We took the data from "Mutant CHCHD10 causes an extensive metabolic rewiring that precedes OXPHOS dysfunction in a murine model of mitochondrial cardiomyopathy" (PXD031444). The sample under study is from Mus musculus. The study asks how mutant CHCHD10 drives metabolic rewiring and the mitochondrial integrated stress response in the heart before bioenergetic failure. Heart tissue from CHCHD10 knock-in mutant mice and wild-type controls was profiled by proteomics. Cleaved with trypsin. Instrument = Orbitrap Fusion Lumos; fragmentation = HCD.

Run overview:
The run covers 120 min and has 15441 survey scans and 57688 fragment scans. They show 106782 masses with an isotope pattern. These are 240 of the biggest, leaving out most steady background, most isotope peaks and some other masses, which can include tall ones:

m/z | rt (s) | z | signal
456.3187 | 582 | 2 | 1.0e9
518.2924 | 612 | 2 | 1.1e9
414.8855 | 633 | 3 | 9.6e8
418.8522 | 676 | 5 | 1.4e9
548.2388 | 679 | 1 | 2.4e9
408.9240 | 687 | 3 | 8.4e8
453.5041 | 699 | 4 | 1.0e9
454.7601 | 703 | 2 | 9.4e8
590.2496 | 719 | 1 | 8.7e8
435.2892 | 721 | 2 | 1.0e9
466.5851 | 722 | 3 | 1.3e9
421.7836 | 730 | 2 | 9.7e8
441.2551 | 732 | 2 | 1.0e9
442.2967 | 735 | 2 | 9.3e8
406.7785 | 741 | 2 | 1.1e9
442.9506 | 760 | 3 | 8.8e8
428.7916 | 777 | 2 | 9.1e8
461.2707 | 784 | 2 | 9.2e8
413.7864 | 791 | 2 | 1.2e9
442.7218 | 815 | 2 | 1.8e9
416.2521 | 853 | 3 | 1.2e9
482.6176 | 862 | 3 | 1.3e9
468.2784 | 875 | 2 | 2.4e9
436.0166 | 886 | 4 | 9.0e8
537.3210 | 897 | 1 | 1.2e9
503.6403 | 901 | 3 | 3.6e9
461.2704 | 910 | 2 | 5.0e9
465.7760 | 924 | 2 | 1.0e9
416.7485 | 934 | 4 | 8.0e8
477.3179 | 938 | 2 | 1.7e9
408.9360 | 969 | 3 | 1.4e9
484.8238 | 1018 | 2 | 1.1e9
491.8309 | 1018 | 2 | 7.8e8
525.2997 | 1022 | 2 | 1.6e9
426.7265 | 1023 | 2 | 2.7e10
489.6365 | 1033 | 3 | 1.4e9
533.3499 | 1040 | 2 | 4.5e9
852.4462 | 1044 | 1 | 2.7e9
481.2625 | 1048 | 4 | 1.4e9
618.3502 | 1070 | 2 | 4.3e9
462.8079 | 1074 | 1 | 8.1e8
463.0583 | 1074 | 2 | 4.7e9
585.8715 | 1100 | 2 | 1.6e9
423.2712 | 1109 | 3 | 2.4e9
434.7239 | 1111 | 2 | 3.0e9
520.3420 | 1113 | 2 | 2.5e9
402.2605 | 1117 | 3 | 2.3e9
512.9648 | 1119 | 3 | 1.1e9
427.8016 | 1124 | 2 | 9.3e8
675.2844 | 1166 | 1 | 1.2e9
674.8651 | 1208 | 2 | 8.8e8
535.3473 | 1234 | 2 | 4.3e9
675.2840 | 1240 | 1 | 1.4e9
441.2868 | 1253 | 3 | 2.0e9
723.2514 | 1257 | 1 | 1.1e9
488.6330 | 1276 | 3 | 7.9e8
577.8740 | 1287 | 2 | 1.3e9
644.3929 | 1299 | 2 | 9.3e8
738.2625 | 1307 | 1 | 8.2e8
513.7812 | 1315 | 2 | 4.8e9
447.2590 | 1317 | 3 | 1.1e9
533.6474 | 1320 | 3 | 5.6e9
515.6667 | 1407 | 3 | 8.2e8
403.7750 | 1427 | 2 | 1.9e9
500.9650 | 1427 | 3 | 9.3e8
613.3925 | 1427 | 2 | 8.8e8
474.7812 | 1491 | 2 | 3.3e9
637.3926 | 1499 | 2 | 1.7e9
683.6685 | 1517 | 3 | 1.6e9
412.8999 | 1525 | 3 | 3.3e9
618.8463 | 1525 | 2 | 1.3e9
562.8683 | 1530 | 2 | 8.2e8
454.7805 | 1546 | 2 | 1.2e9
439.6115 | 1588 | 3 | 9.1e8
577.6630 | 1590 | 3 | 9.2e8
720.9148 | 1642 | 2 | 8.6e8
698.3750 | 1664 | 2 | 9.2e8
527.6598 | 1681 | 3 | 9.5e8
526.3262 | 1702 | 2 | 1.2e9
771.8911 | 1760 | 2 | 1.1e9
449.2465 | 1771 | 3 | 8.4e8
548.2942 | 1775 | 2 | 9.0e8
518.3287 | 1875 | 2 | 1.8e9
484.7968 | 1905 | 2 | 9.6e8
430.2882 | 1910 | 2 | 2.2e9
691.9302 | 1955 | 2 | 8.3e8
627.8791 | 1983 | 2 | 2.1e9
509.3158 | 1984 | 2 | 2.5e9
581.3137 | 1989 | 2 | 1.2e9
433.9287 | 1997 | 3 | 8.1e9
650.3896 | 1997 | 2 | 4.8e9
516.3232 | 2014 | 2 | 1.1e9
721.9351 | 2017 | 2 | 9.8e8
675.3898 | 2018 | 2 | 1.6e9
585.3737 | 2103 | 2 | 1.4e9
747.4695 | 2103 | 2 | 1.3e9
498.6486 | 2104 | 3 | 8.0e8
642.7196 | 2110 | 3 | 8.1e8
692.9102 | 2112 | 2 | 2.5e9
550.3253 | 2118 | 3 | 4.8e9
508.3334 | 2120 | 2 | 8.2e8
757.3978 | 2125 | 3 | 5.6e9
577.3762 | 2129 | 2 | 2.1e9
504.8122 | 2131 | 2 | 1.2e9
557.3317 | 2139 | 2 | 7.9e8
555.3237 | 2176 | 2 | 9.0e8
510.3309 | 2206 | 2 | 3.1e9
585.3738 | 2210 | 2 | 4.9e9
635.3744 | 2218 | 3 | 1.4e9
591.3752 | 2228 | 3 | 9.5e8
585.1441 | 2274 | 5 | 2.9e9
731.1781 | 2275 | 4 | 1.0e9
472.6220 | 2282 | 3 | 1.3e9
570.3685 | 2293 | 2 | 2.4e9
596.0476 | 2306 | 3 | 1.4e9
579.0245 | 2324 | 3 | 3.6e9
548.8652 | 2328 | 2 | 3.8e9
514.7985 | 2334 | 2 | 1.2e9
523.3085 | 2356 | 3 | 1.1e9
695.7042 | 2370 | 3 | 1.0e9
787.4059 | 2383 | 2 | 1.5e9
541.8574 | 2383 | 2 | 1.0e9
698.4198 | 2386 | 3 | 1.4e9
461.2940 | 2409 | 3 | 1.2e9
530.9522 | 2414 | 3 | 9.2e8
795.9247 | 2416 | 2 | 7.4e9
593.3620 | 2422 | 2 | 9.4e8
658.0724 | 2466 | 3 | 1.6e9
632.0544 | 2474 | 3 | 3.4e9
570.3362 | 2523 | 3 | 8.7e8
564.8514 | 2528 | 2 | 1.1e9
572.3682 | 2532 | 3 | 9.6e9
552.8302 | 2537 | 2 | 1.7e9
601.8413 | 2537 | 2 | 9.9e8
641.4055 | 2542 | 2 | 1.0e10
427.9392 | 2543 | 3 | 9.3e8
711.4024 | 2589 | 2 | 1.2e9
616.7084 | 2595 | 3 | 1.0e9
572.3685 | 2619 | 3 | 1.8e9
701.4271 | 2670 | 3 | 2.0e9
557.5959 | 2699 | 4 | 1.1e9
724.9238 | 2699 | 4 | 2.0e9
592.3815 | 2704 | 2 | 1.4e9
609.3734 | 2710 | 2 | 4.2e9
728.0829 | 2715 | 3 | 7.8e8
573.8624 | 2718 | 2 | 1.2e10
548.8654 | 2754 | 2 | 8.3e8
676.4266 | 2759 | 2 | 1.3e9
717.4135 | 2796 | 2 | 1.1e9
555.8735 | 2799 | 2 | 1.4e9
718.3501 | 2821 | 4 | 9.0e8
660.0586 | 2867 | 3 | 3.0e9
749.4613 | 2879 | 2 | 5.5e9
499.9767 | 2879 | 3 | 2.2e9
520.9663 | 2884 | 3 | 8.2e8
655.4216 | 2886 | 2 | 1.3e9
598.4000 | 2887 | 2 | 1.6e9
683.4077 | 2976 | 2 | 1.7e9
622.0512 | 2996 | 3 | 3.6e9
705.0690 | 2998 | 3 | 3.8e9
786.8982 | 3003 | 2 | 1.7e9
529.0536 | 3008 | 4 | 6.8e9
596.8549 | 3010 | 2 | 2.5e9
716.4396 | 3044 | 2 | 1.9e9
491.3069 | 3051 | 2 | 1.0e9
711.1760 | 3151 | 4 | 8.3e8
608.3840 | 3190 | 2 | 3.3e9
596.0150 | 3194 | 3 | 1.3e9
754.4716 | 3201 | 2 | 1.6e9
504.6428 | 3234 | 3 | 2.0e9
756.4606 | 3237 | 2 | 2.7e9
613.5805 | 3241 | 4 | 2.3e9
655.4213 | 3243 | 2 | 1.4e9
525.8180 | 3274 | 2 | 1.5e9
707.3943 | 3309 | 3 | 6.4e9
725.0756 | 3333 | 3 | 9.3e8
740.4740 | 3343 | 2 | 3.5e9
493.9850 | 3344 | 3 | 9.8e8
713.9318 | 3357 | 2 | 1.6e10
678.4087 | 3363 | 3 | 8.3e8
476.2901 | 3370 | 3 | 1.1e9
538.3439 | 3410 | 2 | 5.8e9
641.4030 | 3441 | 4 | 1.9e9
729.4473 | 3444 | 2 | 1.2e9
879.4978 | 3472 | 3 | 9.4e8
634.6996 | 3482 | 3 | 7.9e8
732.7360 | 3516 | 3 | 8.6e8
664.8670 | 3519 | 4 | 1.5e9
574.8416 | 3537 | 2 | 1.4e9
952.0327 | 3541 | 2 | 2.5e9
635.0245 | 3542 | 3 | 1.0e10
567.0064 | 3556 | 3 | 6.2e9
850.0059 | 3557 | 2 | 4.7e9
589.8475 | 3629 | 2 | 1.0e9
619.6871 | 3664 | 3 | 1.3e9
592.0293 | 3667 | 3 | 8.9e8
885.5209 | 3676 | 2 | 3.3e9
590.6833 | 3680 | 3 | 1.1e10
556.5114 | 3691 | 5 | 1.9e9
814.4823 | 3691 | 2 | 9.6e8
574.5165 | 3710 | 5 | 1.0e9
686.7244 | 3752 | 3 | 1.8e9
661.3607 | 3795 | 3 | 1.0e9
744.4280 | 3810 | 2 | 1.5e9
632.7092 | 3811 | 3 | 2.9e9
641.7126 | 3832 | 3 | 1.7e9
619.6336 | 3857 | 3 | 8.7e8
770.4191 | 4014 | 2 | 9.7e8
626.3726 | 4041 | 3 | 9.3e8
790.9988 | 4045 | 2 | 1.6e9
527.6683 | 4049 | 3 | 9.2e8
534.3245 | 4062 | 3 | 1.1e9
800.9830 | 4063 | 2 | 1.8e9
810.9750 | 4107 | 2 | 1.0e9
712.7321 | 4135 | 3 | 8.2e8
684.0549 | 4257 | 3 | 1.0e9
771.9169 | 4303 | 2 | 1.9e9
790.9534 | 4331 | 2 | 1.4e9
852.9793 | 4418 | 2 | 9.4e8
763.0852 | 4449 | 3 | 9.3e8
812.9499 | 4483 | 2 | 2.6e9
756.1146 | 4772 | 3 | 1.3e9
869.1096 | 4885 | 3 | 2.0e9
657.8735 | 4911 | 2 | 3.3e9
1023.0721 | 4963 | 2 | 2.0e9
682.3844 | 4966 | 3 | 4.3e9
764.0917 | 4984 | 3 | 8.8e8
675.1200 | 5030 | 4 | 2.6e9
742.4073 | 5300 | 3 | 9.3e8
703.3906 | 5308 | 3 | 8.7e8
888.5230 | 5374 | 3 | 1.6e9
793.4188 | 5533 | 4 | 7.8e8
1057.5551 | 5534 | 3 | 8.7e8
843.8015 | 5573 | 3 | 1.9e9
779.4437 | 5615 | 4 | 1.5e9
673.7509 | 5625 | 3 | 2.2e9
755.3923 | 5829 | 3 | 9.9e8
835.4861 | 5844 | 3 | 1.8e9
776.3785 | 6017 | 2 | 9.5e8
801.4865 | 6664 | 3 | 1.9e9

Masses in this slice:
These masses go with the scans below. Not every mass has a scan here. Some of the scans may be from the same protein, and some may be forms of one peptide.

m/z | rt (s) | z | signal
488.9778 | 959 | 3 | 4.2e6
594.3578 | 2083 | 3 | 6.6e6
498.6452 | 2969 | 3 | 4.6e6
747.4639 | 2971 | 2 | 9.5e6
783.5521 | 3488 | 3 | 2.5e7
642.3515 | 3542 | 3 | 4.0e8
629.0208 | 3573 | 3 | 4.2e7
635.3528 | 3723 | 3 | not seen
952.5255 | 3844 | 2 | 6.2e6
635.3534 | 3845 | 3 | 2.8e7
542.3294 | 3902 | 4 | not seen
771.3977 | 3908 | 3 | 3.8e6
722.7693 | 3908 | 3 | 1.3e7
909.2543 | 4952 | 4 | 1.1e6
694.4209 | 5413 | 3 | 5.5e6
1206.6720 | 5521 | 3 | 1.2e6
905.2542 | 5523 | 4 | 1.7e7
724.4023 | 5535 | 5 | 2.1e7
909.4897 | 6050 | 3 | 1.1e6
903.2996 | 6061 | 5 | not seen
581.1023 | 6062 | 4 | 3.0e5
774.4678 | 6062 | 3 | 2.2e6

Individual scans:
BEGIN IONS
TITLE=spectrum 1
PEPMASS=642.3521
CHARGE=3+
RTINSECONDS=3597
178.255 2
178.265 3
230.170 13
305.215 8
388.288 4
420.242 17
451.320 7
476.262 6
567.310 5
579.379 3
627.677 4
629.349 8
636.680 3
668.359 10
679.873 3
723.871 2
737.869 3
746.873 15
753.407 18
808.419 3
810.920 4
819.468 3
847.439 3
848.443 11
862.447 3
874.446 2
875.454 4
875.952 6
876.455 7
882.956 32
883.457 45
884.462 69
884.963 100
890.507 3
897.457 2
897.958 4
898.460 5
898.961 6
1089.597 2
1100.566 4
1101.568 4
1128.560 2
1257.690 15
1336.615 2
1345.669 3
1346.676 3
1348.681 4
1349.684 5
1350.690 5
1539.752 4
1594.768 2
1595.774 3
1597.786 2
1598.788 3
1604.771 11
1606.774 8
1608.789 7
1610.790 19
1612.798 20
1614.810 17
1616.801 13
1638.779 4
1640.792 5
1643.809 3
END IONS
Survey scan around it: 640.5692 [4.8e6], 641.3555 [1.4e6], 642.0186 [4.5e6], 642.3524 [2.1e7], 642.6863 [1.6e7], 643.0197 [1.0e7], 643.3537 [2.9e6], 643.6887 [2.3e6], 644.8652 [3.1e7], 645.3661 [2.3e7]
Possible sequences: no reliable match

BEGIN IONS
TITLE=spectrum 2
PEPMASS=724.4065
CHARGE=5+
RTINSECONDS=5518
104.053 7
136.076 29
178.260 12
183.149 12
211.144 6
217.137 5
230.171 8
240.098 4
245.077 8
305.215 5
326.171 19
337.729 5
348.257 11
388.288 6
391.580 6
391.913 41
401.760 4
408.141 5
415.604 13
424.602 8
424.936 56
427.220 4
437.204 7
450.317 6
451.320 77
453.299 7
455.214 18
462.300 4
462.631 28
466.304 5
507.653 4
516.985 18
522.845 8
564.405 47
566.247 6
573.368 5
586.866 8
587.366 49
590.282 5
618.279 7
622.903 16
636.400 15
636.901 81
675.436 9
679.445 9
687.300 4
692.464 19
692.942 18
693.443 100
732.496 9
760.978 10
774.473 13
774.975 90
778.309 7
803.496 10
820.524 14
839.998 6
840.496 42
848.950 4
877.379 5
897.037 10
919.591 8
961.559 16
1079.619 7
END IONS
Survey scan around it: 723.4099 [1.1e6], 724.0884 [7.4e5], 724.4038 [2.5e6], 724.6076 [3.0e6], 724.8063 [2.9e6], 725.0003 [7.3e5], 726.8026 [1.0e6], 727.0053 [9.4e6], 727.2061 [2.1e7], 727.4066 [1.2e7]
Possible sequences: {"[+304.2071]-K[+304.2071]HGLEVIYMIEPIDEYC[+57.0215]VQQLK[+304.2071]": "confident"}
Ion assignments:
| m/z | ion |
|---|---|
| 104.05 | Imm-M |
| 136.08 | Imm-Y |
| 183.15 | int. PI-28 |
| 211.14 | int. PI |
| 245.08 | int. DE |
| 305.22 | intact tag |
| 326.17 | int. PID |
| 391.91 | b5^3+ |
| 408.14 | int. DEY |
| 424.94 | b6^3+ |
| 451.32 | y1 |
| 455.21 | int. EPID |
| 462.63 | b7^3+ |
| 466.30 | b3^2+ |
| 516.99 | b8^3+ |
| 522.85 | b4^2+ |
| 564.41 | y2 |
| 587.37 | b5^2+ |
| 618.28 | int. PIDEY |
| 636.90 | b6^2+ |
| 675.44 | y3-17 |
| 692.46 | y3 |
| 693.44 | b7^2+ |
| 774.98 | b8^2+ |
| 778.31 | int. PIDEYC[+57.0215] |
| 803.50 | y4-17 |
| 820.52 | y4 |
| 840.50 | b9^2+ |
| 848.95 | y11^2+ |
| 897.04 | b10^2+ |
| 919.59 | y5 |
| 961.56 | b11^2+ |
| 1079.62 | y6 |

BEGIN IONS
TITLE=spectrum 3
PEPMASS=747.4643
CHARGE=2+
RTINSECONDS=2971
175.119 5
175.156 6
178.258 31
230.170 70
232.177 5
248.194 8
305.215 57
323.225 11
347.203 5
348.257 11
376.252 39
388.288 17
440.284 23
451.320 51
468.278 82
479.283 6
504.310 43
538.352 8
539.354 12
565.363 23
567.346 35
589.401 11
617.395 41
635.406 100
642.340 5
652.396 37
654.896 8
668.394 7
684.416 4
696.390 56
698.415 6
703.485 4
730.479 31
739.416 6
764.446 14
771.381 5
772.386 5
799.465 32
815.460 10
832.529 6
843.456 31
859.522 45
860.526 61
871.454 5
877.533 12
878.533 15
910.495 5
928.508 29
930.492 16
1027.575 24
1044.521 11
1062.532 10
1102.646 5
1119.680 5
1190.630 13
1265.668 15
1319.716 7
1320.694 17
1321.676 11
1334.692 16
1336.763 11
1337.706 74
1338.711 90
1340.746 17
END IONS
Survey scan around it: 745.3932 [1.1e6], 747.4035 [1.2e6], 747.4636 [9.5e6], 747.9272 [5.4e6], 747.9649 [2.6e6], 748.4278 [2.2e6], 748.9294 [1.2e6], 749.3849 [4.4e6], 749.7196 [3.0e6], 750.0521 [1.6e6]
Possible sequences: {"[+304.2071]-AQLLEPSK[+304.2071]": "confident"}
Ion assignments:
| m/z | ion |
|---|---|
| 305.22 | intact tag |
| 348.26 | a1 |
| 376.25 | b1 |
| 451.32 | y1 |
| 504.31 | b2 |
| 538.35 | y2 |
| 589.40 | a3 |
| 617.40 | b3 |
| 635.41 | y3 |
| 730.48 | b4 |
| 764.45 | y4 |
| 859.52 | b5 |
| 877.53 | y5 |
Probably mixed in: [+304.2071]-YVEFSNK[+304.2071]/2 at m/z 747.93, with y2 565.36, b2 567.35, y3 652.40, b3 696.39, y4 799.47, b4 843.46, y5 928.51, b5 930.49, y6 1027.58

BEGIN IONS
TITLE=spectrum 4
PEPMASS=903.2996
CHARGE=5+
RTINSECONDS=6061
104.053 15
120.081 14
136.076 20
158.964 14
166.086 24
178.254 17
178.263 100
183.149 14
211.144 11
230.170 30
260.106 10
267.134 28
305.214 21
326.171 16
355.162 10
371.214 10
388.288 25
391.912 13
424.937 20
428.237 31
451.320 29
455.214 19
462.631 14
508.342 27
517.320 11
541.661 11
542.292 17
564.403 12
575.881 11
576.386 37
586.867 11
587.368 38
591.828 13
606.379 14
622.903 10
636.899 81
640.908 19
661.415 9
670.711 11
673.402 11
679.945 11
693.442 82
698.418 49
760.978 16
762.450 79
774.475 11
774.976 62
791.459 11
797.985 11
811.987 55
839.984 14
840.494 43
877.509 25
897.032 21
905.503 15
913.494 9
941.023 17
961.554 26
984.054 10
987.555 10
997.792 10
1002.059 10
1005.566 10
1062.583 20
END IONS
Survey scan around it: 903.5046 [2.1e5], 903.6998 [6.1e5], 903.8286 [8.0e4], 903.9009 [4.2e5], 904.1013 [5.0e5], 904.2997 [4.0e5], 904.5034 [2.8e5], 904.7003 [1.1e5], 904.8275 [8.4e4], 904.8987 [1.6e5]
Relative to scan 2, the neutral mass is about 894.47 Da heavier. Recurring here: scan 2's b6^3+, b7^2+, b7^3+, b8^2+, b9^2+, b10^2+, b11^2+ and y1.
Possible sequences: {"[+304.2071]-K[+304.2071]HGLEVIYMIEPIDEYC[+57.0215]VQQLK[+304.2071]EFEGK[+304.2071]": "probable"}
Ion assignments:
| m/z | ion |
|---|---|
| 104.05 | Imm-M |
| 120.08 | Imm-F |
| 136.08 | Imm-Y |
| 305.21 | intact tag |
| 326.17 | int. PID |
| 391.91 | b5^3+ |
| 424.94 | b6^3+ |
| 451.32 | y1 |
| 455.21 | int. EPID |
| 462.63 | b7^3+ |
| 508.34 | y2 |
| 587.37 | b5^2+ |
| 636.90 | b6^2+ |
| 673.40 | y6^2+ |
| 693.44 | b7^2+ |
| 774.98 | b8^2+ |
| 840.49 | b9^2+ |
| 897.03 | b10^2+ |
| 913.49 | y5 |
| 961.55 | b11^2+ |
| 987.56 | y11^2+ |

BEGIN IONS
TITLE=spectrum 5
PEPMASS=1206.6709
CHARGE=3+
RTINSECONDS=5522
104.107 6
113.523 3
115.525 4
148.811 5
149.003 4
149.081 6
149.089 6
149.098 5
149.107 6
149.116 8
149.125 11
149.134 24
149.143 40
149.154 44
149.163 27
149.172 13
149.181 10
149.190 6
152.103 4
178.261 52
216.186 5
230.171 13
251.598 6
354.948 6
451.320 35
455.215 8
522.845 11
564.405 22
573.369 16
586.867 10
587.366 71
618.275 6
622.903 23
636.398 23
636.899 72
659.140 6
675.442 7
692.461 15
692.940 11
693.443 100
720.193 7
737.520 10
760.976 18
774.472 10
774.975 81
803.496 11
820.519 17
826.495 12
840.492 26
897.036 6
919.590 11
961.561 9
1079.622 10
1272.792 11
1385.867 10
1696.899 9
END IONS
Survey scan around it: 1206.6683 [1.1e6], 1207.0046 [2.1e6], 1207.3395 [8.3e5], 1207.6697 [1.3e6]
Same neutral mass as scan 2, in a different charge state and at about the same time. The peaks in common include that scan's b10^2+, b11^2+, y1, y2, y3, y4, y5 and y6.
Possible sequences: {"[+304.2071]-K[+304.2071]HGLEVIYMIEPIDEYC[+57.0215]VQQLK[+304.2071]": "confident"}
Ion assignments:
| m/z | ion |
|---|---|
| 451.32 | y1 |
| 455.22 | int. EPID |
| 522.85 | b4^2+ |
| 564.41 | y2 |
| 587.37 | b5^2+ |
| 618.28 | int. PIDEY |
| 636.90 | b6^2+ |
| 675.44 | y3-17 |
| 692.46 | y3 |
| 693.44 | b7^2+ |
| 737.52 | b1 |
| 774.98 | b8^2+ |
| 803.50 | y4-17 |
| 820.52 | y4 |
| 840.49 | b9^2+ |
| 897.04 | b10^2+ |
| 919.59 | y5 |
| 961.56 | b11^2+ |
| 1079.62 | y6 |
| 1272.79 | b6 |
| 1385.87 | b7 |
| 1696.90 | y11 |

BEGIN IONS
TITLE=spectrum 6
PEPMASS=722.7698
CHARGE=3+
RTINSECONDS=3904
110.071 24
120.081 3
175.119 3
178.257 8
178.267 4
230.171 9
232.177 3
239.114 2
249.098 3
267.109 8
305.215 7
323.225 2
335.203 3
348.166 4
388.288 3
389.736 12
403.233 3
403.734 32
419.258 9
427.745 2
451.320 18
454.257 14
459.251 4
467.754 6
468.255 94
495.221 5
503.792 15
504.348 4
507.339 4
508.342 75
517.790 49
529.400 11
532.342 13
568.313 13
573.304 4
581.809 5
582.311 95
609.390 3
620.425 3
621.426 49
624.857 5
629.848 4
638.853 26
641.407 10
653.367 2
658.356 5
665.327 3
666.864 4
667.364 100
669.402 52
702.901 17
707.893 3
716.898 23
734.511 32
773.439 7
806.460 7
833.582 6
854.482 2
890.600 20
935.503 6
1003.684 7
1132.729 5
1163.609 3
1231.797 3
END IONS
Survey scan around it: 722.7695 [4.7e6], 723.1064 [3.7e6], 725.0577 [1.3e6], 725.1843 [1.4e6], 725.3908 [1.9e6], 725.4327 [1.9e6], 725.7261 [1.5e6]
Possible sequences: {"[+304.2071]-NLHHEVELGVLLGK[+304.2071]": "confident"}
Ion assignments:
| m/z | ion |
|---|---|
| 110.07 | Imm-H |
| 239.11 | int. HE-28 |
| 249.10 | int. HE-18 |
| 267.11 | int. HE |
| 305.22 | intact tag |
| 335.20 | b3^2+ |
| 403.73 | b4^2+ |
| 419.26 | b1 |
| 451.32 | y1 |
| 459.25 | b5-18^2+ |
| 468.26 | b5^2+ |
| 495.22 | int. HEVE |
| 504.35 | a2 |
| 508.34 | y2 |
| 517.79 | b6^2+ |
| 532.34 | b2 |
| 573.30 | b7-18^2+ |
| 582.31 | b7^2+ |
| 621.43 | y3 |
| 629.85 | b8-18^2+ |
| 638.85 | b8^2+ |
| 641.41 | a3 |
| 658.36 | b9-18^2+ |
| 667.36 | b9^2+ |
| 669.40 | b3 |
| 707.89 | b10-18^2+ |
| 716.90 | b10^2+ |
| 734.51 | y4 |
| 773.44 | b11^2+ |
| 806.46 | b4 |
| 833.58 | y5 |
| 890.60 | y6 |
| 935.50 | b5 |
| 1003.68 | y7 |
| 1132.73 | y8 |
| 1163.61 | b7 |
| 1231.80 | y9 |

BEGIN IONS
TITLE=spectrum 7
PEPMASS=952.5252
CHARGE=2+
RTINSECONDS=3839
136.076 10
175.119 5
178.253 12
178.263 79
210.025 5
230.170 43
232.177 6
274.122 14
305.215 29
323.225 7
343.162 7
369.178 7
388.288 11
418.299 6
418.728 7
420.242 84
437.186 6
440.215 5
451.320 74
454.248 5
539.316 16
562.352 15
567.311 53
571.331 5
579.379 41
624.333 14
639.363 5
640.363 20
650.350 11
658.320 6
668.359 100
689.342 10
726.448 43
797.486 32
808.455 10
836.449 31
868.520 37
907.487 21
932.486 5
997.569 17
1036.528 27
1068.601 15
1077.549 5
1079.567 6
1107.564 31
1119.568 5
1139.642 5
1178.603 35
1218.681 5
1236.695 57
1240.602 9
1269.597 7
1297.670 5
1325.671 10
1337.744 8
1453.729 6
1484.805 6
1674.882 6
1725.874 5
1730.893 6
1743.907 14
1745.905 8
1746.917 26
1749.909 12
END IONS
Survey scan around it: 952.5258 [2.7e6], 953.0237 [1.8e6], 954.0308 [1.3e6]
Possible sequences: {"[+304.2071]-DFTPAAQ[+0.9840]AAFQK[+304.2071]": "confident"}
Ion assignments:
| m/z | ion |
|---|---|
| 305.22 | intact tag |
| 343.16 | int. AAQ[+0.9840]A |
| 369.18 | int. PAAQ[+0.9840] |
| 420.24 | b1 |
| 440.22 | int. PAAQ[+0.9840]A |
| 451.32 | y1 |
| 539.32 | a2 |
| 562.35 | y2-17 |
| 567.31 | b2 |
| 579.38 | y2 |
| 640.36 | a3 |
| 650.35 | b3-18 |
| 668.36 | b3 |
| 726.45 | y3 |
| 797.49 | y4 |
| 808.46 | a5 |
| 836.45 | b5 |
| 868.52 | y5 |
| 907.49 | b6 |
| 997.57 | y6 |
| 1036.53 | b7 |
| 1068.60 | y7 |
| 1079.57 | a8 |
| 1107.56 | b8 |
| 1139.64 | y8 |
| 1178.60 | b9 |
| 1236.70 | y9 |
| 1297.67 | a10 |
| 1325.67 | b10 |
| 1337.74 | y10 |
| 1453.73 | b11 |
| 1484.81 | y11 |

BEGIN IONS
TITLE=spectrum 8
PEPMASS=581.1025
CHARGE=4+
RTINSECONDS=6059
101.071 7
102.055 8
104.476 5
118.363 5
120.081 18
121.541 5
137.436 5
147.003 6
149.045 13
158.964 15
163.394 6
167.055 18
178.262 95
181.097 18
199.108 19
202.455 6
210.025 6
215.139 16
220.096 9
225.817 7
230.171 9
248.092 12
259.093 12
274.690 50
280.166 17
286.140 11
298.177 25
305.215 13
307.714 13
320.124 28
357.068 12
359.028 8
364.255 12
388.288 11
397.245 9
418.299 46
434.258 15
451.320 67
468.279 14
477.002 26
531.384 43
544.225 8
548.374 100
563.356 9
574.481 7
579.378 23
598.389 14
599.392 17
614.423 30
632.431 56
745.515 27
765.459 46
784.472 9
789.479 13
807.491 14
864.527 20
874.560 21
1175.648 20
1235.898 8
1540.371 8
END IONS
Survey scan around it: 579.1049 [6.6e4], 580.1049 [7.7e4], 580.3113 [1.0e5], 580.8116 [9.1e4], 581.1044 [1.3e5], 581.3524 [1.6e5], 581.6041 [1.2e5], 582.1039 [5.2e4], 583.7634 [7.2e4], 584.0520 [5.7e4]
Possible sequences: {"[+304.2071]-IITLEEGDLILTGTPK[+304.2071]": "confident"}
Ion assignments:
| m/z | ion |
|---|---|
| 102.06 | Imm-E |
| 181.10 | int. TP-18 |
| 199.11 | int. TP |
| 215.14 | int. IT |
| 259.09 | int. EE |
| 274.69 | y2^2+ |
| 286.14 | int. GDL |
| 305.22 | intact tag |
| 418.30 | b1 |
| 451.32 | y1 |
| 531.38 | b2 |
| 548.37 | y2 |
| 614.42 | b3-18 |
| 632.43 | b3 |
| 745.52 | b4 |
| 789.48 | y5-18 |
| 807.49 | y5 |
| 874.56 | b5 |
| 1175.65 | b8 |

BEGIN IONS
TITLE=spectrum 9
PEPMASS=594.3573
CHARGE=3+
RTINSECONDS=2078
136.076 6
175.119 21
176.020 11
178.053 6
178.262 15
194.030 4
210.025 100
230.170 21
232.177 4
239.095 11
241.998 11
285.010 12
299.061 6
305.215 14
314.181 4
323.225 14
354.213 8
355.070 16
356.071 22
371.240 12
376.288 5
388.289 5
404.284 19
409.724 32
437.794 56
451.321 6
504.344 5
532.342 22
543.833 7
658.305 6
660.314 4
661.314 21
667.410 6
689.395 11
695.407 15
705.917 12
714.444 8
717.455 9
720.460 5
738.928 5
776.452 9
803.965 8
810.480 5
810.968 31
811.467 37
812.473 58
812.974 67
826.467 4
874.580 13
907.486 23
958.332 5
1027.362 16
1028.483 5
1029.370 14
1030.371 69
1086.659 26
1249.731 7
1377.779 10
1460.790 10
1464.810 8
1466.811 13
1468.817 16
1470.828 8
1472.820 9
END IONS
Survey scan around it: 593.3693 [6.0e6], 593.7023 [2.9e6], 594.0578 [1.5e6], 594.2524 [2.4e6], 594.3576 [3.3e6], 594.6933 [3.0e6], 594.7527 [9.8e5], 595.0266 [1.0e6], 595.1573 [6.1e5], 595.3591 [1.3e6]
Possible sequences: {"[+304.2071]-VQYPDAK[+304.2071]PVR": "confident"}
Ion assignments:
| m/z | ion |
|---|---|
| 136.08 | Imm-Y |
| 175.12 | y1 |
| 305.22 | intact tag |
| 354.21 | y3-17 |
| 371.24 | y3 |
| 376.29 | a1 |
| 404.28 | b1 |
| 437.79 | y5^2+ |
| 504.34 | a2 |
| 532.34 | b2 |
| 543.83 | y7^2+ |
| 667.41 | a3 |
| 689.40 | y9^2+ |
| 695.41 | b3 |
| 705.92 | b7^2+ |
| 874.58 | y5 |
| 907.49 | b5 |
| 1086.66 | y7 |
| 1249.73 | y8 |
| 1377.78 | y9 |

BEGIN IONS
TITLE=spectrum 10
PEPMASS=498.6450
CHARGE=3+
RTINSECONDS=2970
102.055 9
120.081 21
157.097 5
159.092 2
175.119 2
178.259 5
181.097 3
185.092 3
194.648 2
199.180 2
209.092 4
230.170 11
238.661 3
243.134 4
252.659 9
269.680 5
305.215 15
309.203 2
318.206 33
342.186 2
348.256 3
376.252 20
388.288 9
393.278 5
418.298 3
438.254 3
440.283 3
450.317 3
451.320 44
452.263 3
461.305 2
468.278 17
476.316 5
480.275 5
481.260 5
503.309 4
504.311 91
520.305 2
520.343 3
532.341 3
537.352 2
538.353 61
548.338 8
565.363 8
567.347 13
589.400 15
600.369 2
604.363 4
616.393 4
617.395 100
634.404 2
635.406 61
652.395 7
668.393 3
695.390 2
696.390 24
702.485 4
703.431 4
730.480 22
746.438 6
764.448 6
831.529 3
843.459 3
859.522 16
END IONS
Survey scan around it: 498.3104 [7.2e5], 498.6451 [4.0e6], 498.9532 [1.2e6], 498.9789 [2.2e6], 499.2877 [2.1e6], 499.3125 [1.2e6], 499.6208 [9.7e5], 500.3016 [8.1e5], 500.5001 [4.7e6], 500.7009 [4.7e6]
Same neutral mass as scan 3, at another charge and at about the same time. Recurring here: scan 3's b2, b3, b4, b5, y1, y2, y3 and y4.
Possible sequences: {"[+304.2071]-AQLLEPSK[+304.2071]": "confident"}
Ion assignments:
| m/z | ion |
|---|---|
| 102.06 | Imm-E |
| 157.10 | int. PS-28 |
| 185.09 | int. PS |
| 243.13 | int. LE |
| 269.68 | y2^2+ |
| 305.22 | intact tag |
| 309.20 | y3-18^2+ |
| 318.21 | y3^2+ |
| 348.26 | a1 |
| 376.25 | b1 |
| 451.32 | y1 |
| 476.32 | a2 |
| 504.31 | b2 |
| 520.34 | y2-18 |
| 538.35 | y2 |
| 589.40 | a3 |
| 600.37 | b3-17 |
| 617.40 | b3 |
| 635.41 | y3 |
| 702.49 | a4 |
| 730.48 | b4 |
| 746.44 | y4-18 |
| 764.45 | y4 |
| 831.53 | a5 |
| 859.52 | b5 |

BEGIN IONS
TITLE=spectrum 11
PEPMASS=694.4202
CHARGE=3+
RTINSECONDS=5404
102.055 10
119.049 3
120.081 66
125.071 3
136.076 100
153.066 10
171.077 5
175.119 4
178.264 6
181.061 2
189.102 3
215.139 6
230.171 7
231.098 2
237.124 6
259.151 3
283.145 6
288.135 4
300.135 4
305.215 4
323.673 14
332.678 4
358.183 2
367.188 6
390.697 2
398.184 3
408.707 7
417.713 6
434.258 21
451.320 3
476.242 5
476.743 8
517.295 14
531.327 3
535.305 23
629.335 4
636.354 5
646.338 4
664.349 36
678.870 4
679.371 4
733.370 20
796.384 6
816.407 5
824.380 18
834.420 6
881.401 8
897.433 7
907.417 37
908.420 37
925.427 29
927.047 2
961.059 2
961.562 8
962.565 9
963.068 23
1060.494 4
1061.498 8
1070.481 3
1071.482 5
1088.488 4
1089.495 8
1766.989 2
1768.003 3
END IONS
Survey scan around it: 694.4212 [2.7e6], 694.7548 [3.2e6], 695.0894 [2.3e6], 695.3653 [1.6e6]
Possible sequences: {"[+304.2071]-SLLEK[+304.2071]ELESVGIR": "possible"}
Ion assignments:
| m/z | ion |
|---|---|
| 102.06 | Imm-E |
| 175.12 | y1 |
| 305.22 | intact tag |
| 531.33 | y5 |

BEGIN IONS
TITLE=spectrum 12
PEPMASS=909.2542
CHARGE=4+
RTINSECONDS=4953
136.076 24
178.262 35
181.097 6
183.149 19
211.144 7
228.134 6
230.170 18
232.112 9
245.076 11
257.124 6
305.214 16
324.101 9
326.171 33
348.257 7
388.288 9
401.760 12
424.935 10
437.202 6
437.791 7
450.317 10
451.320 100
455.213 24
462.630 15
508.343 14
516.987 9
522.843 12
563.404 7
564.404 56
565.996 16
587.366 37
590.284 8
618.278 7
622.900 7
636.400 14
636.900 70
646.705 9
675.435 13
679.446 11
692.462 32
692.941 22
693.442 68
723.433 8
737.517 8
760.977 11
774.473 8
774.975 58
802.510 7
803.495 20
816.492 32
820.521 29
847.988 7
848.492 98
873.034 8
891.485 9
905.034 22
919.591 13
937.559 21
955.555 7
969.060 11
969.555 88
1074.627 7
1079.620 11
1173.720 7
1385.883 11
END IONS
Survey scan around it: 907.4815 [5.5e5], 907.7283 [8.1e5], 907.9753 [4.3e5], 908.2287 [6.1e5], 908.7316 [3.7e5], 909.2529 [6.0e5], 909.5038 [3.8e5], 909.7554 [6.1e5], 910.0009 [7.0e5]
Relative to scan 2, the neutral mass is about 15.99 Da heavier. Recurring here: that scan's b8^2+, b8^3+, y1, y2, y3, y4, y5 and y6. Shifted by that mass, divided by the ion's charge: scan 2's b9^2+ to 848.49, b10^2+ to 905.03, b11^2+ to 969.56.
Possible sequences: {"[+304.2071]-K[+304.2071]HGLEVIYM[+15.9949]IEPIDEYC[+57.0215]VQQLK[+304.2071]": "confident"}
Ion assignments:
| m/z | ion |
|---|---|
| 136.08 | Imm-Y |
| 183.15 | int. PI-28 |
| 211.14 | int. PI |
| 228.13 | int. VQ |
| 245.08 | int. DE |
| 257.12 | int. QQ |
| 305.21 | intact tag |
| 324.10 | int. YC[+57.0215] |
| 326.17 | int. PID |
| 424.94 | b6^3+ |
| 437.79 | b2^2+ |
| 451.32 | y1 |
| 455.21 | int. EPID |
| 462.63 | b7^3+ |
| 516.99 | b8^3+ |
| 522.84 | b4^2+ |
| 564.40 | y2 |
| 566.00 | b9^3+ |
| 587.37 | b5^2+ |
| 618.28 | int. PIDEY |
| 636.90 | b6^2+ |
| 646.71 | b11^3+ |
| 675.44 | y3-17 |
| 692.46 | y3 |
| 693.44 | b7^2+ |
| 737.52 | b1 |
| 774.98 | b8^2+ |
| 802.51 | y4-18 |
| 803.50 | y4-17 |
| 820.52 | y4 |
| 848.49 | b9^2+ |
| 905.03 | b10^2+ |
| 919.59 | y5 |
| 969.56 | b11^2+ |
| 1074.63 | b13^2+ |
| 1079.62 | y6 |
| 1173.72 | b5 |
| 1385.88 | b7 |

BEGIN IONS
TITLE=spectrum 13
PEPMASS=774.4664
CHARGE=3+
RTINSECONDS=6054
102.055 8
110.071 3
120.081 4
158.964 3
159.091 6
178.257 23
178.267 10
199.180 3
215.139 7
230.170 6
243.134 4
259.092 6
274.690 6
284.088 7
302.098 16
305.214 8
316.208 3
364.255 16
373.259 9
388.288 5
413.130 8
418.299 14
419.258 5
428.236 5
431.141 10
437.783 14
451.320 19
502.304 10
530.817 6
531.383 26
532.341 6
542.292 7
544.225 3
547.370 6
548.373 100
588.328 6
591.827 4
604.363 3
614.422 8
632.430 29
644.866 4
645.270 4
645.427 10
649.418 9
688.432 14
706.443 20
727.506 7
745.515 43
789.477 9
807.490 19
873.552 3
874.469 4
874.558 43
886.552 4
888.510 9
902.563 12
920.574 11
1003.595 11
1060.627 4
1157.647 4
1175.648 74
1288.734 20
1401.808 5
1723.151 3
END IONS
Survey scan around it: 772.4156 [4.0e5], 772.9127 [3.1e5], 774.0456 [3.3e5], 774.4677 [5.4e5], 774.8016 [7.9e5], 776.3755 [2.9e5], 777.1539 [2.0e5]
Same neutral mass as scan 8, in a different charge state and at about the same time. Shared peaks include scan 8's b3, b4, b5, b8, y1, y2, y2^2+ and y5.
Possible sequences: {"[+304.2071]-IITLEEGDLILTGTPK[+304.2071]": "confident"}
Ion assignments:
| m/z | ion |
|---|---|
| 102.06 | Imm-E |
| 215.14 | int. IT |
| 243.13 | int. LE |
| 259.09 | int. EE |
| 274.69 | y2^2+ |
| 284.09 | int. EGD-18 |
| 302.10 | int. EGD |
| 305.21 | intact tag |
| 316.21 | y3-18^2+ |
| 418.30 | b1 |
| 431.14 | int. EEGD |
| 451.32 | y1 |
| 531.38 | b2 |
| 548.37 | y2 |
| 614.42 | b3-18 |
| 632.43 | b3 |
| 649.42 | y3 |
| 688.43 | y4-18 |
| 706.44 | y4 |
| 727.51 | b4-18 |
| 745.52 | b4 |
| 789.48 | y5-18 |
| 807.49 | y5 |
| 874.56 | b5 |
| 902.56 | y6-18 |
| 920.57 | y6 |
| 1003.60 | b6 |
| 1060.63 | b7 |
| 1157.65 | b8-18 |
| 1175.65 | b8 |
| 1288.73 | b9 |
| 1401.81 | b10 |

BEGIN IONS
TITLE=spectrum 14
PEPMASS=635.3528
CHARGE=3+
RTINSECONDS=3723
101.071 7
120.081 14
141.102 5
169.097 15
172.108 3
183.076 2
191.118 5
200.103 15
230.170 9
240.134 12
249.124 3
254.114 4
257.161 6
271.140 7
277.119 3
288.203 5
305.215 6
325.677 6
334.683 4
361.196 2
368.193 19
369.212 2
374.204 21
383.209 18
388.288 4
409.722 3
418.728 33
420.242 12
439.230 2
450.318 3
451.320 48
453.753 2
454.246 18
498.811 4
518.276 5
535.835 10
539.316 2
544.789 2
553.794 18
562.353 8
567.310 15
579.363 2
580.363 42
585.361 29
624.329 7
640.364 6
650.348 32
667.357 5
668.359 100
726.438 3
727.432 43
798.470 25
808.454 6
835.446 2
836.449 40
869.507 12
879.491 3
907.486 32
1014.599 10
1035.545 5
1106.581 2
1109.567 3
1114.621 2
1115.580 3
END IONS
Same neutral mass as scan 7, in a different charge state, but 2 min earlier. A modification may sit on another residue here, which would move the fragments between the two sites. The peaks in common include that scan's b1, b2, b3, b5, b6 and y1.
Possible sequences: {"[+304.2071]-DFTPAAQAAFQ[+0.9840]K[+304.2071]": "confident"}
Ion assignments:
| m/z | ion |
|---|---|
| 101.07 | Imm-Q |
| 120.08 | Imm-F |
| 141.10 | int. PA-28 |
| 169.10 | int. PA |
| 172.11 | int. AQ-28 |
| 200.10 | int. AQ |
| 240.13 | int. PAA |
| 249.12 | int. FT |
| 271.14 | int. AAQ |
| 277.12 | int. FQ[+0.9840] |
| 305.22 | intact tag |
| 368.19 | int. PAAQ |
| 420.24 | b1 |
| 439.23 | int. PAAQA |
| 451.32 | y1 |
| 539.32 | a2 |
| 562.35 | y2-18 |
| 567.31 | b2 |
| 580.36 | y2 |
| 640.36 | a3 |
| 650.35 | b3-18 |
| 668.36 | b3 |
| 727.43 | y3 |
| 798.47 | y4 |
| 808.45 | a5 |
| 836.45 | b5 |
| 869.51 | y5 |
| 879.49 | a6 |
| 907.49 | b6 |
| 1035.55 | b7 |
| 1106.58 | b8 |

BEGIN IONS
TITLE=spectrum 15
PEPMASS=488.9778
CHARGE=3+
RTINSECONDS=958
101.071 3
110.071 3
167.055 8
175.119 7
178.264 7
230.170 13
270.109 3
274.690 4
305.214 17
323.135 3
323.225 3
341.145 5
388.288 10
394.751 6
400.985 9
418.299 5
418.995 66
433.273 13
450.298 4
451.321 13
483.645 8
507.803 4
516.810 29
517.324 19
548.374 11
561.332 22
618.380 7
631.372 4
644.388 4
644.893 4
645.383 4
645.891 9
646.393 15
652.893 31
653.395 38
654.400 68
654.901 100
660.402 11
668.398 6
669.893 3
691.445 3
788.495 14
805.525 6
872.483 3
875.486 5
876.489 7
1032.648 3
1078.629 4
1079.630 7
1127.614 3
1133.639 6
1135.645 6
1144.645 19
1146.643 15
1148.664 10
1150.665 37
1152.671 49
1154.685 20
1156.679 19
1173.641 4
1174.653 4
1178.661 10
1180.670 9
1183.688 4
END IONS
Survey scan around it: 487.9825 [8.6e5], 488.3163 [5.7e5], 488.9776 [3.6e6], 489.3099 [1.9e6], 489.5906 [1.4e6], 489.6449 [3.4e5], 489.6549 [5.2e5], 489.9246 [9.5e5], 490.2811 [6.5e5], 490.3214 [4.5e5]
Possible sequences: {"[+304.2071]-QQVPTRK[+304.2071]": "probable"}
Ion assignments:
| m/z | ion |
|---|---|
| 101.07 | Imm-Q |
| 305.21 | intact tag |
| 394.75 | y4-17^2+ |
| 433.27 | b1 |
| 451.32 | y1 |
| 507.80 | b6^2+ |
| 561.33 | b2 |
| 660.40 | b3 |
| 691.45 | y3-17 |
| 788.50 | y4-17 |
| 805.53 | y4 |
| 1032.65 | y6 |

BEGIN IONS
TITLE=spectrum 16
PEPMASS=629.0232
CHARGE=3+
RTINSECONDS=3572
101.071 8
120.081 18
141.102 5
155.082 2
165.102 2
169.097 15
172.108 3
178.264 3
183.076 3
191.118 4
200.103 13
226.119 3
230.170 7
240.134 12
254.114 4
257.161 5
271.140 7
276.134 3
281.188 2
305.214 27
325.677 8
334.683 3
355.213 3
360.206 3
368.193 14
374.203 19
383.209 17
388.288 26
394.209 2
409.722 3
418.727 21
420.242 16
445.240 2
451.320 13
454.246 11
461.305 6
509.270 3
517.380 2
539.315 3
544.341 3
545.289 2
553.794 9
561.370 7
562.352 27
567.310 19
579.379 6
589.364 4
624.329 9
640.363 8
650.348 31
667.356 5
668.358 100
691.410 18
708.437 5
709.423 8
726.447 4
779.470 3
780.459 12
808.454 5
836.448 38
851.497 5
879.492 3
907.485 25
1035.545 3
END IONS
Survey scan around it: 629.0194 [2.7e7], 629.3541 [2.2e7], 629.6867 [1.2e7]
Possible sequences: unknown

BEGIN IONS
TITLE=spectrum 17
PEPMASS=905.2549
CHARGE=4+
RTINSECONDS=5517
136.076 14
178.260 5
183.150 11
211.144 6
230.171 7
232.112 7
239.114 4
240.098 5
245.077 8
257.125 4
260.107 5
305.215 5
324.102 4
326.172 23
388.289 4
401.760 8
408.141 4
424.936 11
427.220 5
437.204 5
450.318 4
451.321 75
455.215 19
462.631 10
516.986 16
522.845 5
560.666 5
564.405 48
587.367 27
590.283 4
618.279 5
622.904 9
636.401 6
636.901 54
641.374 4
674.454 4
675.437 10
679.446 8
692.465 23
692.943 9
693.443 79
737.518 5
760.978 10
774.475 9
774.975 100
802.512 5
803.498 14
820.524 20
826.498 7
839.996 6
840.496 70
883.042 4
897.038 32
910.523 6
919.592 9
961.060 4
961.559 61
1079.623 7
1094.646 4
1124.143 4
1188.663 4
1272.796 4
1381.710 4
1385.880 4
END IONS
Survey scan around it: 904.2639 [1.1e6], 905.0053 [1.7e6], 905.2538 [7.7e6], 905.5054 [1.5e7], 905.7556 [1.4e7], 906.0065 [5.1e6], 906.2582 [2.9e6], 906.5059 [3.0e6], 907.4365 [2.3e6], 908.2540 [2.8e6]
Same neutral mass as scan 5, at another charge and at about the same time. Shared peaks include scan 5's b10^2+, b11^2+, y1, y2, y3, y4, y5 and y6.
Possible sequences: {"[+304.2071]-K[+304.2071]HGLEVIYMIEPIDEYC[+57.0215]VQQLK[+304.2071]": "confident"}
Ion assignments:
| m/z | ion |
|---|---|
| 136.08 | Imm-Y |
| 183.15 | int. PI-28 |
| 211.14 | int. PI |
| 232.11 | int. C[+57.0215]V-28 |
| 245.08 | int. DE |
| 257.13 | int. QQ |
| 260.11 | int. C[+57.0215]V |
| 305.22 | intact tag |
| 324.10 | int. YC[+57.0215] |
| 326.17 | int. PID |
| 408.14 | int. DEY |
| 424.94 | b6^3+ |
| 451.32 | y1 |
| 455.22 | int. EPID |
| 462.63 | b7^3+ |
| 516.99 | b8^3+ |
| 522.85 | b4^2+ |
| 560.67 | b9^3+ |
| 564.41 | y2 |
| 587.37 | b5^2+ |
| 618.28 | int. PIDEY |
| 636.90 | b6^2+ |
| 641.37 | b11^3+ |
| 674.45 | y3-18 |
| 675.44 | y3-17 |
| 692.47 | y3 |
| 693.44 | b7^2+ |
| 737.52 | b1 |
| 774.98 | b8^2+ |
| 802.51 | y4-18 |
| 803.50 | y4-17 |
| 820.52 | y4 |
| 840.50 | b9^2+ |
| 897.04 | b10^2+ |
| 919.59 | y5 |
| 961.56 | b11^2+ |
| 1079.62 | y6 |
| 1124.14 | b14^2+ |
| 1188.66 | b15^2+ |
| 1272.80 | b6 |
| 1385.88 | b7 |

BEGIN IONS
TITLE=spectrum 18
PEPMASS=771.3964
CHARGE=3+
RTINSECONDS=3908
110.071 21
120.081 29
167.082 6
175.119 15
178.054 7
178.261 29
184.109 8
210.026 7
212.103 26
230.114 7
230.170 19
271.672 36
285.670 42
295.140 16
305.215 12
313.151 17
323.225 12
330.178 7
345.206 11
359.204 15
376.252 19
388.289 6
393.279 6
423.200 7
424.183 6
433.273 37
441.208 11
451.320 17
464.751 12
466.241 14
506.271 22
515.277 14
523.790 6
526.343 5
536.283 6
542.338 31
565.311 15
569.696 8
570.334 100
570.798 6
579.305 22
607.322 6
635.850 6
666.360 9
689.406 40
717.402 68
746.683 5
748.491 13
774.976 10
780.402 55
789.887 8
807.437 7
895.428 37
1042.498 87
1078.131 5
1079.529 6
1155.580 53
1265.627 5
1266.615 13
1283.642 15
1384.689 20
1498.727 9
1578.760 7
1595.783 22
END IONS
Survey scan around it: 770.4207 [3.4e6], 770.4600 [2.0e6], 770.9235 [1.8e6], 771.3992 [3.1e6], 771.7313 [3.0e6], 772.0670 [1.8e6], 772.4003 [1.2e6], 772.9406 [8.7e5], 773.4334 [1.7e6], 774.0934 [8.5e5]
Possible sequences: {"[+304.2071]-AGHFPNTQLFDNTVGAYR": "confident"}
Ion assignments:
| m/z | ion |
|---|---|
| 110.07 | Imm-H |
| 120.08 | Imm-F |
| 175.12 | y1 |
| 184.11 | int. PN-28 |
| 212.10 | int. PN |
| 230.11 | int. TQ |
| 285.67 | b3^2+ |
| 295.14 | int. PNT-18 |
| 305.22 | intact tag |
| 313.15 | int. PNT |
| 359.20 | b4^2+ |
| 376.25 | b1 |
| 433.27 | b2 |
| 441.21 | int. PNTQ |
| 464.75 | b6^2+ |
| 466.24 | y4 |
| 506.27 | b7-18^2+ |
| 515.28 | b7^2+ |
| 542.34 | a3 |
| 565.31 | y5 |
| 570.33 | b3 |
| 570.80 | b8-17^2+ |
| 579.31 | b8^2+ |
| 635.85 | b9^2+ |
| 666.36 | y6 |
| 689.41 | a4 |
| 717.40 | b4 |
| 780.40 | y7 |
| 789.89 | y14-17^2+ |
| 895.43 | y8 |
| 1042.50 | y9 |
| 1155.58 | y10 |
| 1265.63 | y11-18 |
| 1266.62 | y11-17 |
| 1283.64 | y11 |
| 1384.69 | y12 |
| 1498.73 | y13 |
| 1578.76 | y14-17 |
| 1595.78 | y14 |

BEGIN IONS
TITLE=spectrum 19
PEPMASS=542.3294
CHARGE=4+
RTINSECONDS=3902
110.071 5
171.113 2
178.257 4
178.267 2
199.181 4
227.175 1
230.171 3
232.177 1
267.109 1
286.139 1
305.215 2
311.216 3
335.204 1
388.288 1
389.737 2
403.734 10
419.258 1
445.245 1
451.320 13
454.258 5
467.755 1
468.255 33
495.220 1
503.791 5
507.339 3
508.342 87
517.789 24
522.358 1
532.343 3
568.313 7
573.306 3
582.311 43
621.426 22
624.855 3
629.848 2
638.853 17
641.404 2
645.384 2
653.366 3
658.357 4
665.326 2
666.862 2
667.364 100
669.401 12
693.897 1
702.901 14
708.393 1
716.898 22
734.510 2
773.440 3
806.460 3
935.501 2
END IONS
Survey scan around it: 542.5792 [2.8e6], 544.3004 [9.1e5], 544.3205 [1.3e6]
Same neutral mass as scan 6, at another charge and at about the same time. Recurring here: that scan's b8^2+, b9^2+, b10^2+, b11^2+, y1, y2, y3 and y4.
Possible sequences: {"[+304.2071]-NLHHEVELGVLLGK[+304.2071]": "confident"}
Ion assignments:
| m/z | ion |
|---|---|
| 110.07 | Imm-H |
| 171.11 | int. LG |
| 199.18 | int. LL-28 |
| 227.18 | int. LL |
| 267.11 | int. HE |
| 305.22 | intact tag |
| 311.22 | y3^2+ |
| 335.20 | b3^2+ |
| 403.73 | b4^2+ |
| 419.26 | b1 |
| 445.25 | b9^3+ |
| 451.32 | y1 |
| 468.26 | b5^2+ |
| 495.22 | int. HEVE |
| 508.34 | y2 |
| 517.79 | b6^2+ |
| 532.34 | b2 |
| 573.31 | b7-18^2+ |
| 582.31 | b7^2+ |
| 621.43 | y3 |
| 629.85 | b8-18^2+ |
| 638.85 | b8^2+ |
| 641.40 | a3 |
| 658.36 | b9-18^2+ |
| 667.36 | b9^2+ |
| 669.40 | b3 |
| 716.90 | b10^2+ |
| 734.51 | y4 |
| 773.44 | b11^2+ |
| 806.46 | b4 |
| 935.50 | b5 |

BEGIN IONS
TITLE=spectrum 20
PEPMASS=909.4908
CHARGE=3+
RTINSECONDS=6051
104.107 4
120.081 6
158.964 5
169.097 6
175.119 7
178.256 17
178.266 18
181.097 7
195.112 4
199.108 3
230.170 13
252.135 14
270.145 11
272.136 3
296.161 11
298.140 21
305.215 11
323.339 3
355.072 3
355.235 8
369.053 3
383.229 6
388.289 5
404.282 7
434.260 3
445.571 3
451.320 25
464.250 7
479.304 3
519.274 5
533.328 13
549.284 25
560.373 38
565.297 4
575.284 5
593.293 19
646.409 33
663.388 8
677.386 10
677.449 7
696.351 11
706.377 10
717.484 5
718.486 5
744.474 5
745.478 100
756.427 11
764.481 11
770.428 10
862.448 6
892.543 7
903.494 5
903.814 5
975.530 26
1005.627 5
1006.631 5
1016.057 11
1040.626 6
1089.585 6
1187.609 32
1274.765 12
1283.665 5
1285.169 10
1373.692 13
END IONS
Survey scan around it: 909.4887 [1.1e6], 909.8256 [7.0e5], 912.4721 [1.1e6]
Possible sequences: {"[+304.2071]-EDFPQK[+304.2071]WPDLLTEMVNR": "confident"}
Ion assignments:
| m/z | ion |
|---|---|
| 120.08 | Imm-F |
| 175.12 | y1 |
| 272.14 | y2-17 |
| 305.22 | intact tag |
| 434.26 | b1 |
| 519.27 | y4 |
| 549.28 | b2 |
| 677.39 | b6^2+ |
| 696.35 | b3 |
| 770.43 | b7^2+ |
| 862.45 | y7 |
| 903.49 | y12^2+ |
| 903.81 | precursor-17^3+ |
| 975.53 | y8 |
| 1016.06 | y14^2+ |
| 1089.59 | y15^2+ |
| 1187.61 | y10 |
| 1373.69 | y11 |

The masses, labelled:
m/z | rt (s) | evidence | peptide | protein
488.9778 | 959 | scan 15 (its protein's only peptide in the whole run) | [+304.2071]-QQVPTRK[+304.2071] | Eif2b4 (rests on one peptide)
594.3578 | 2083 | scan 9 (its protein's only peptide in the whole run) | [+304.2071]-VQYPDAK[+304.2071]PVR | Arih1 (rests on one peptide)
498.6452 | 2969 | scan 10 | [+304.2071]-AQLLEPSK[+304.2071] | Drg2
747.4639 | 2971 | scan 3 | [+304.2071]-AQLLEPSK[+304.2071] | Drg2
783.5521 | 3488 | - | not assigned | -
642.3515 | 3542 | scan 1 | not assigned | -
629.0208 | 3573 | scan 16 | not assigned | -
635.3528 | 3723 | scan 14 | [+304.2071]-DFTPAAQAAFQ[+0.9840]K[+304.2071] | Hbb-b1 (or a close relative)
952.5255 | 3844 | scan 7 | [+304.2071]-DFTPAAQ[+0.9840]AAFQK[+304.2071] | Hbb-b1 (or a close relative)
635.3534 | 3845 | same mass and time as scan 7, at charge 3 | [+304.2071]-DFTPAAQ[+0.9840]AAFQK[+304.2071] | Hbb-b1 (or a close relative)
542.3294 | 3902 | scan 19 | [+304.2071]-NLHHEVELGVLLGK[+304.2071] | Fahd1
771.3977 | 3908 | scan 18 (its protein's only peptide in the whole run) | [+304.2071]-AGHFPNTQLFDNTVGAYR | Tmem223 (rests on one peptide)
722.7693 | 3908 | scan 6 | [+304.2071]-NLHHEVELGVLLGK[+304.2071] | Fahd1
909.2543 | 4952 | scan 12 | [+304.2071]-K[+304.2071]HGLEVIYM[+15.9949]IEPIDEYC[+57.0215]VQQLK[+304.2071] | Hsp90aa1
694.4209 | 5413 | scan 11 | [+304.2071]-SLLEK[+304.2071]ELESVGIR (uncertain) | Drg2, if the peptide is right
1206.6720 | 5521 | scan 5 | [+304.2071]-K[+304.2071]HGLEVIYMIEPIDEYC[+57.0215]VQQLK[+304.2071] | Hsp90aa1
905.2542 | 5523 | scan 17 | [+304.2071]-K[+304.2071]HGLEVIYMIEPIDEYC[+57.0215]VQQLK[+304.2071] | Hsp90aa1
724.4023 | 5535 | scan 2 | [+304.2071]-K[+304.2071]HGLEVIYMIEPIDEYC[+57.0215]VQQLK[+304.2071] | Hsp90aa1
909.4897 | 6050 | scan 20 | [+304.2071]-EDFPQK[+304.2071]WPDLLTEMVNR | Cse1l
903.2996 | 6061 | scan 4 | [+304.2071]-K[+304.2071]HGLEVIYMIEPIDEYC[+57.0215]VQQLK[+304.2071]EFEGK[+304.2071] | Hsp90aa1
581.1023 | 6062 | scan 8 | [+304.2071]-IITLEEGDLILTGTPK[+304.2071] | Fahd1
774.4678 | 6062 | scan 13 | [+304.2071]-IITLEEGDLILTGTPK[+304.2071] | Fahd1

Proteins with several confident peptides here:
- Scans 2, 4, 5, 12 and 17: 2 peptides of Heat shock protein HSP 90-alpha (Hsp90aa1, P07901). These scans cover residues 514-540 of its 733 residues.
- Scans 6, 8, 13 and 19: 2 peptides of Oxaloacetate tautomerase FAHD1, mitochondrial (Fahd1, Q8R0F8). These scans cover residues 64-77 and 176-191 of its 221 residues.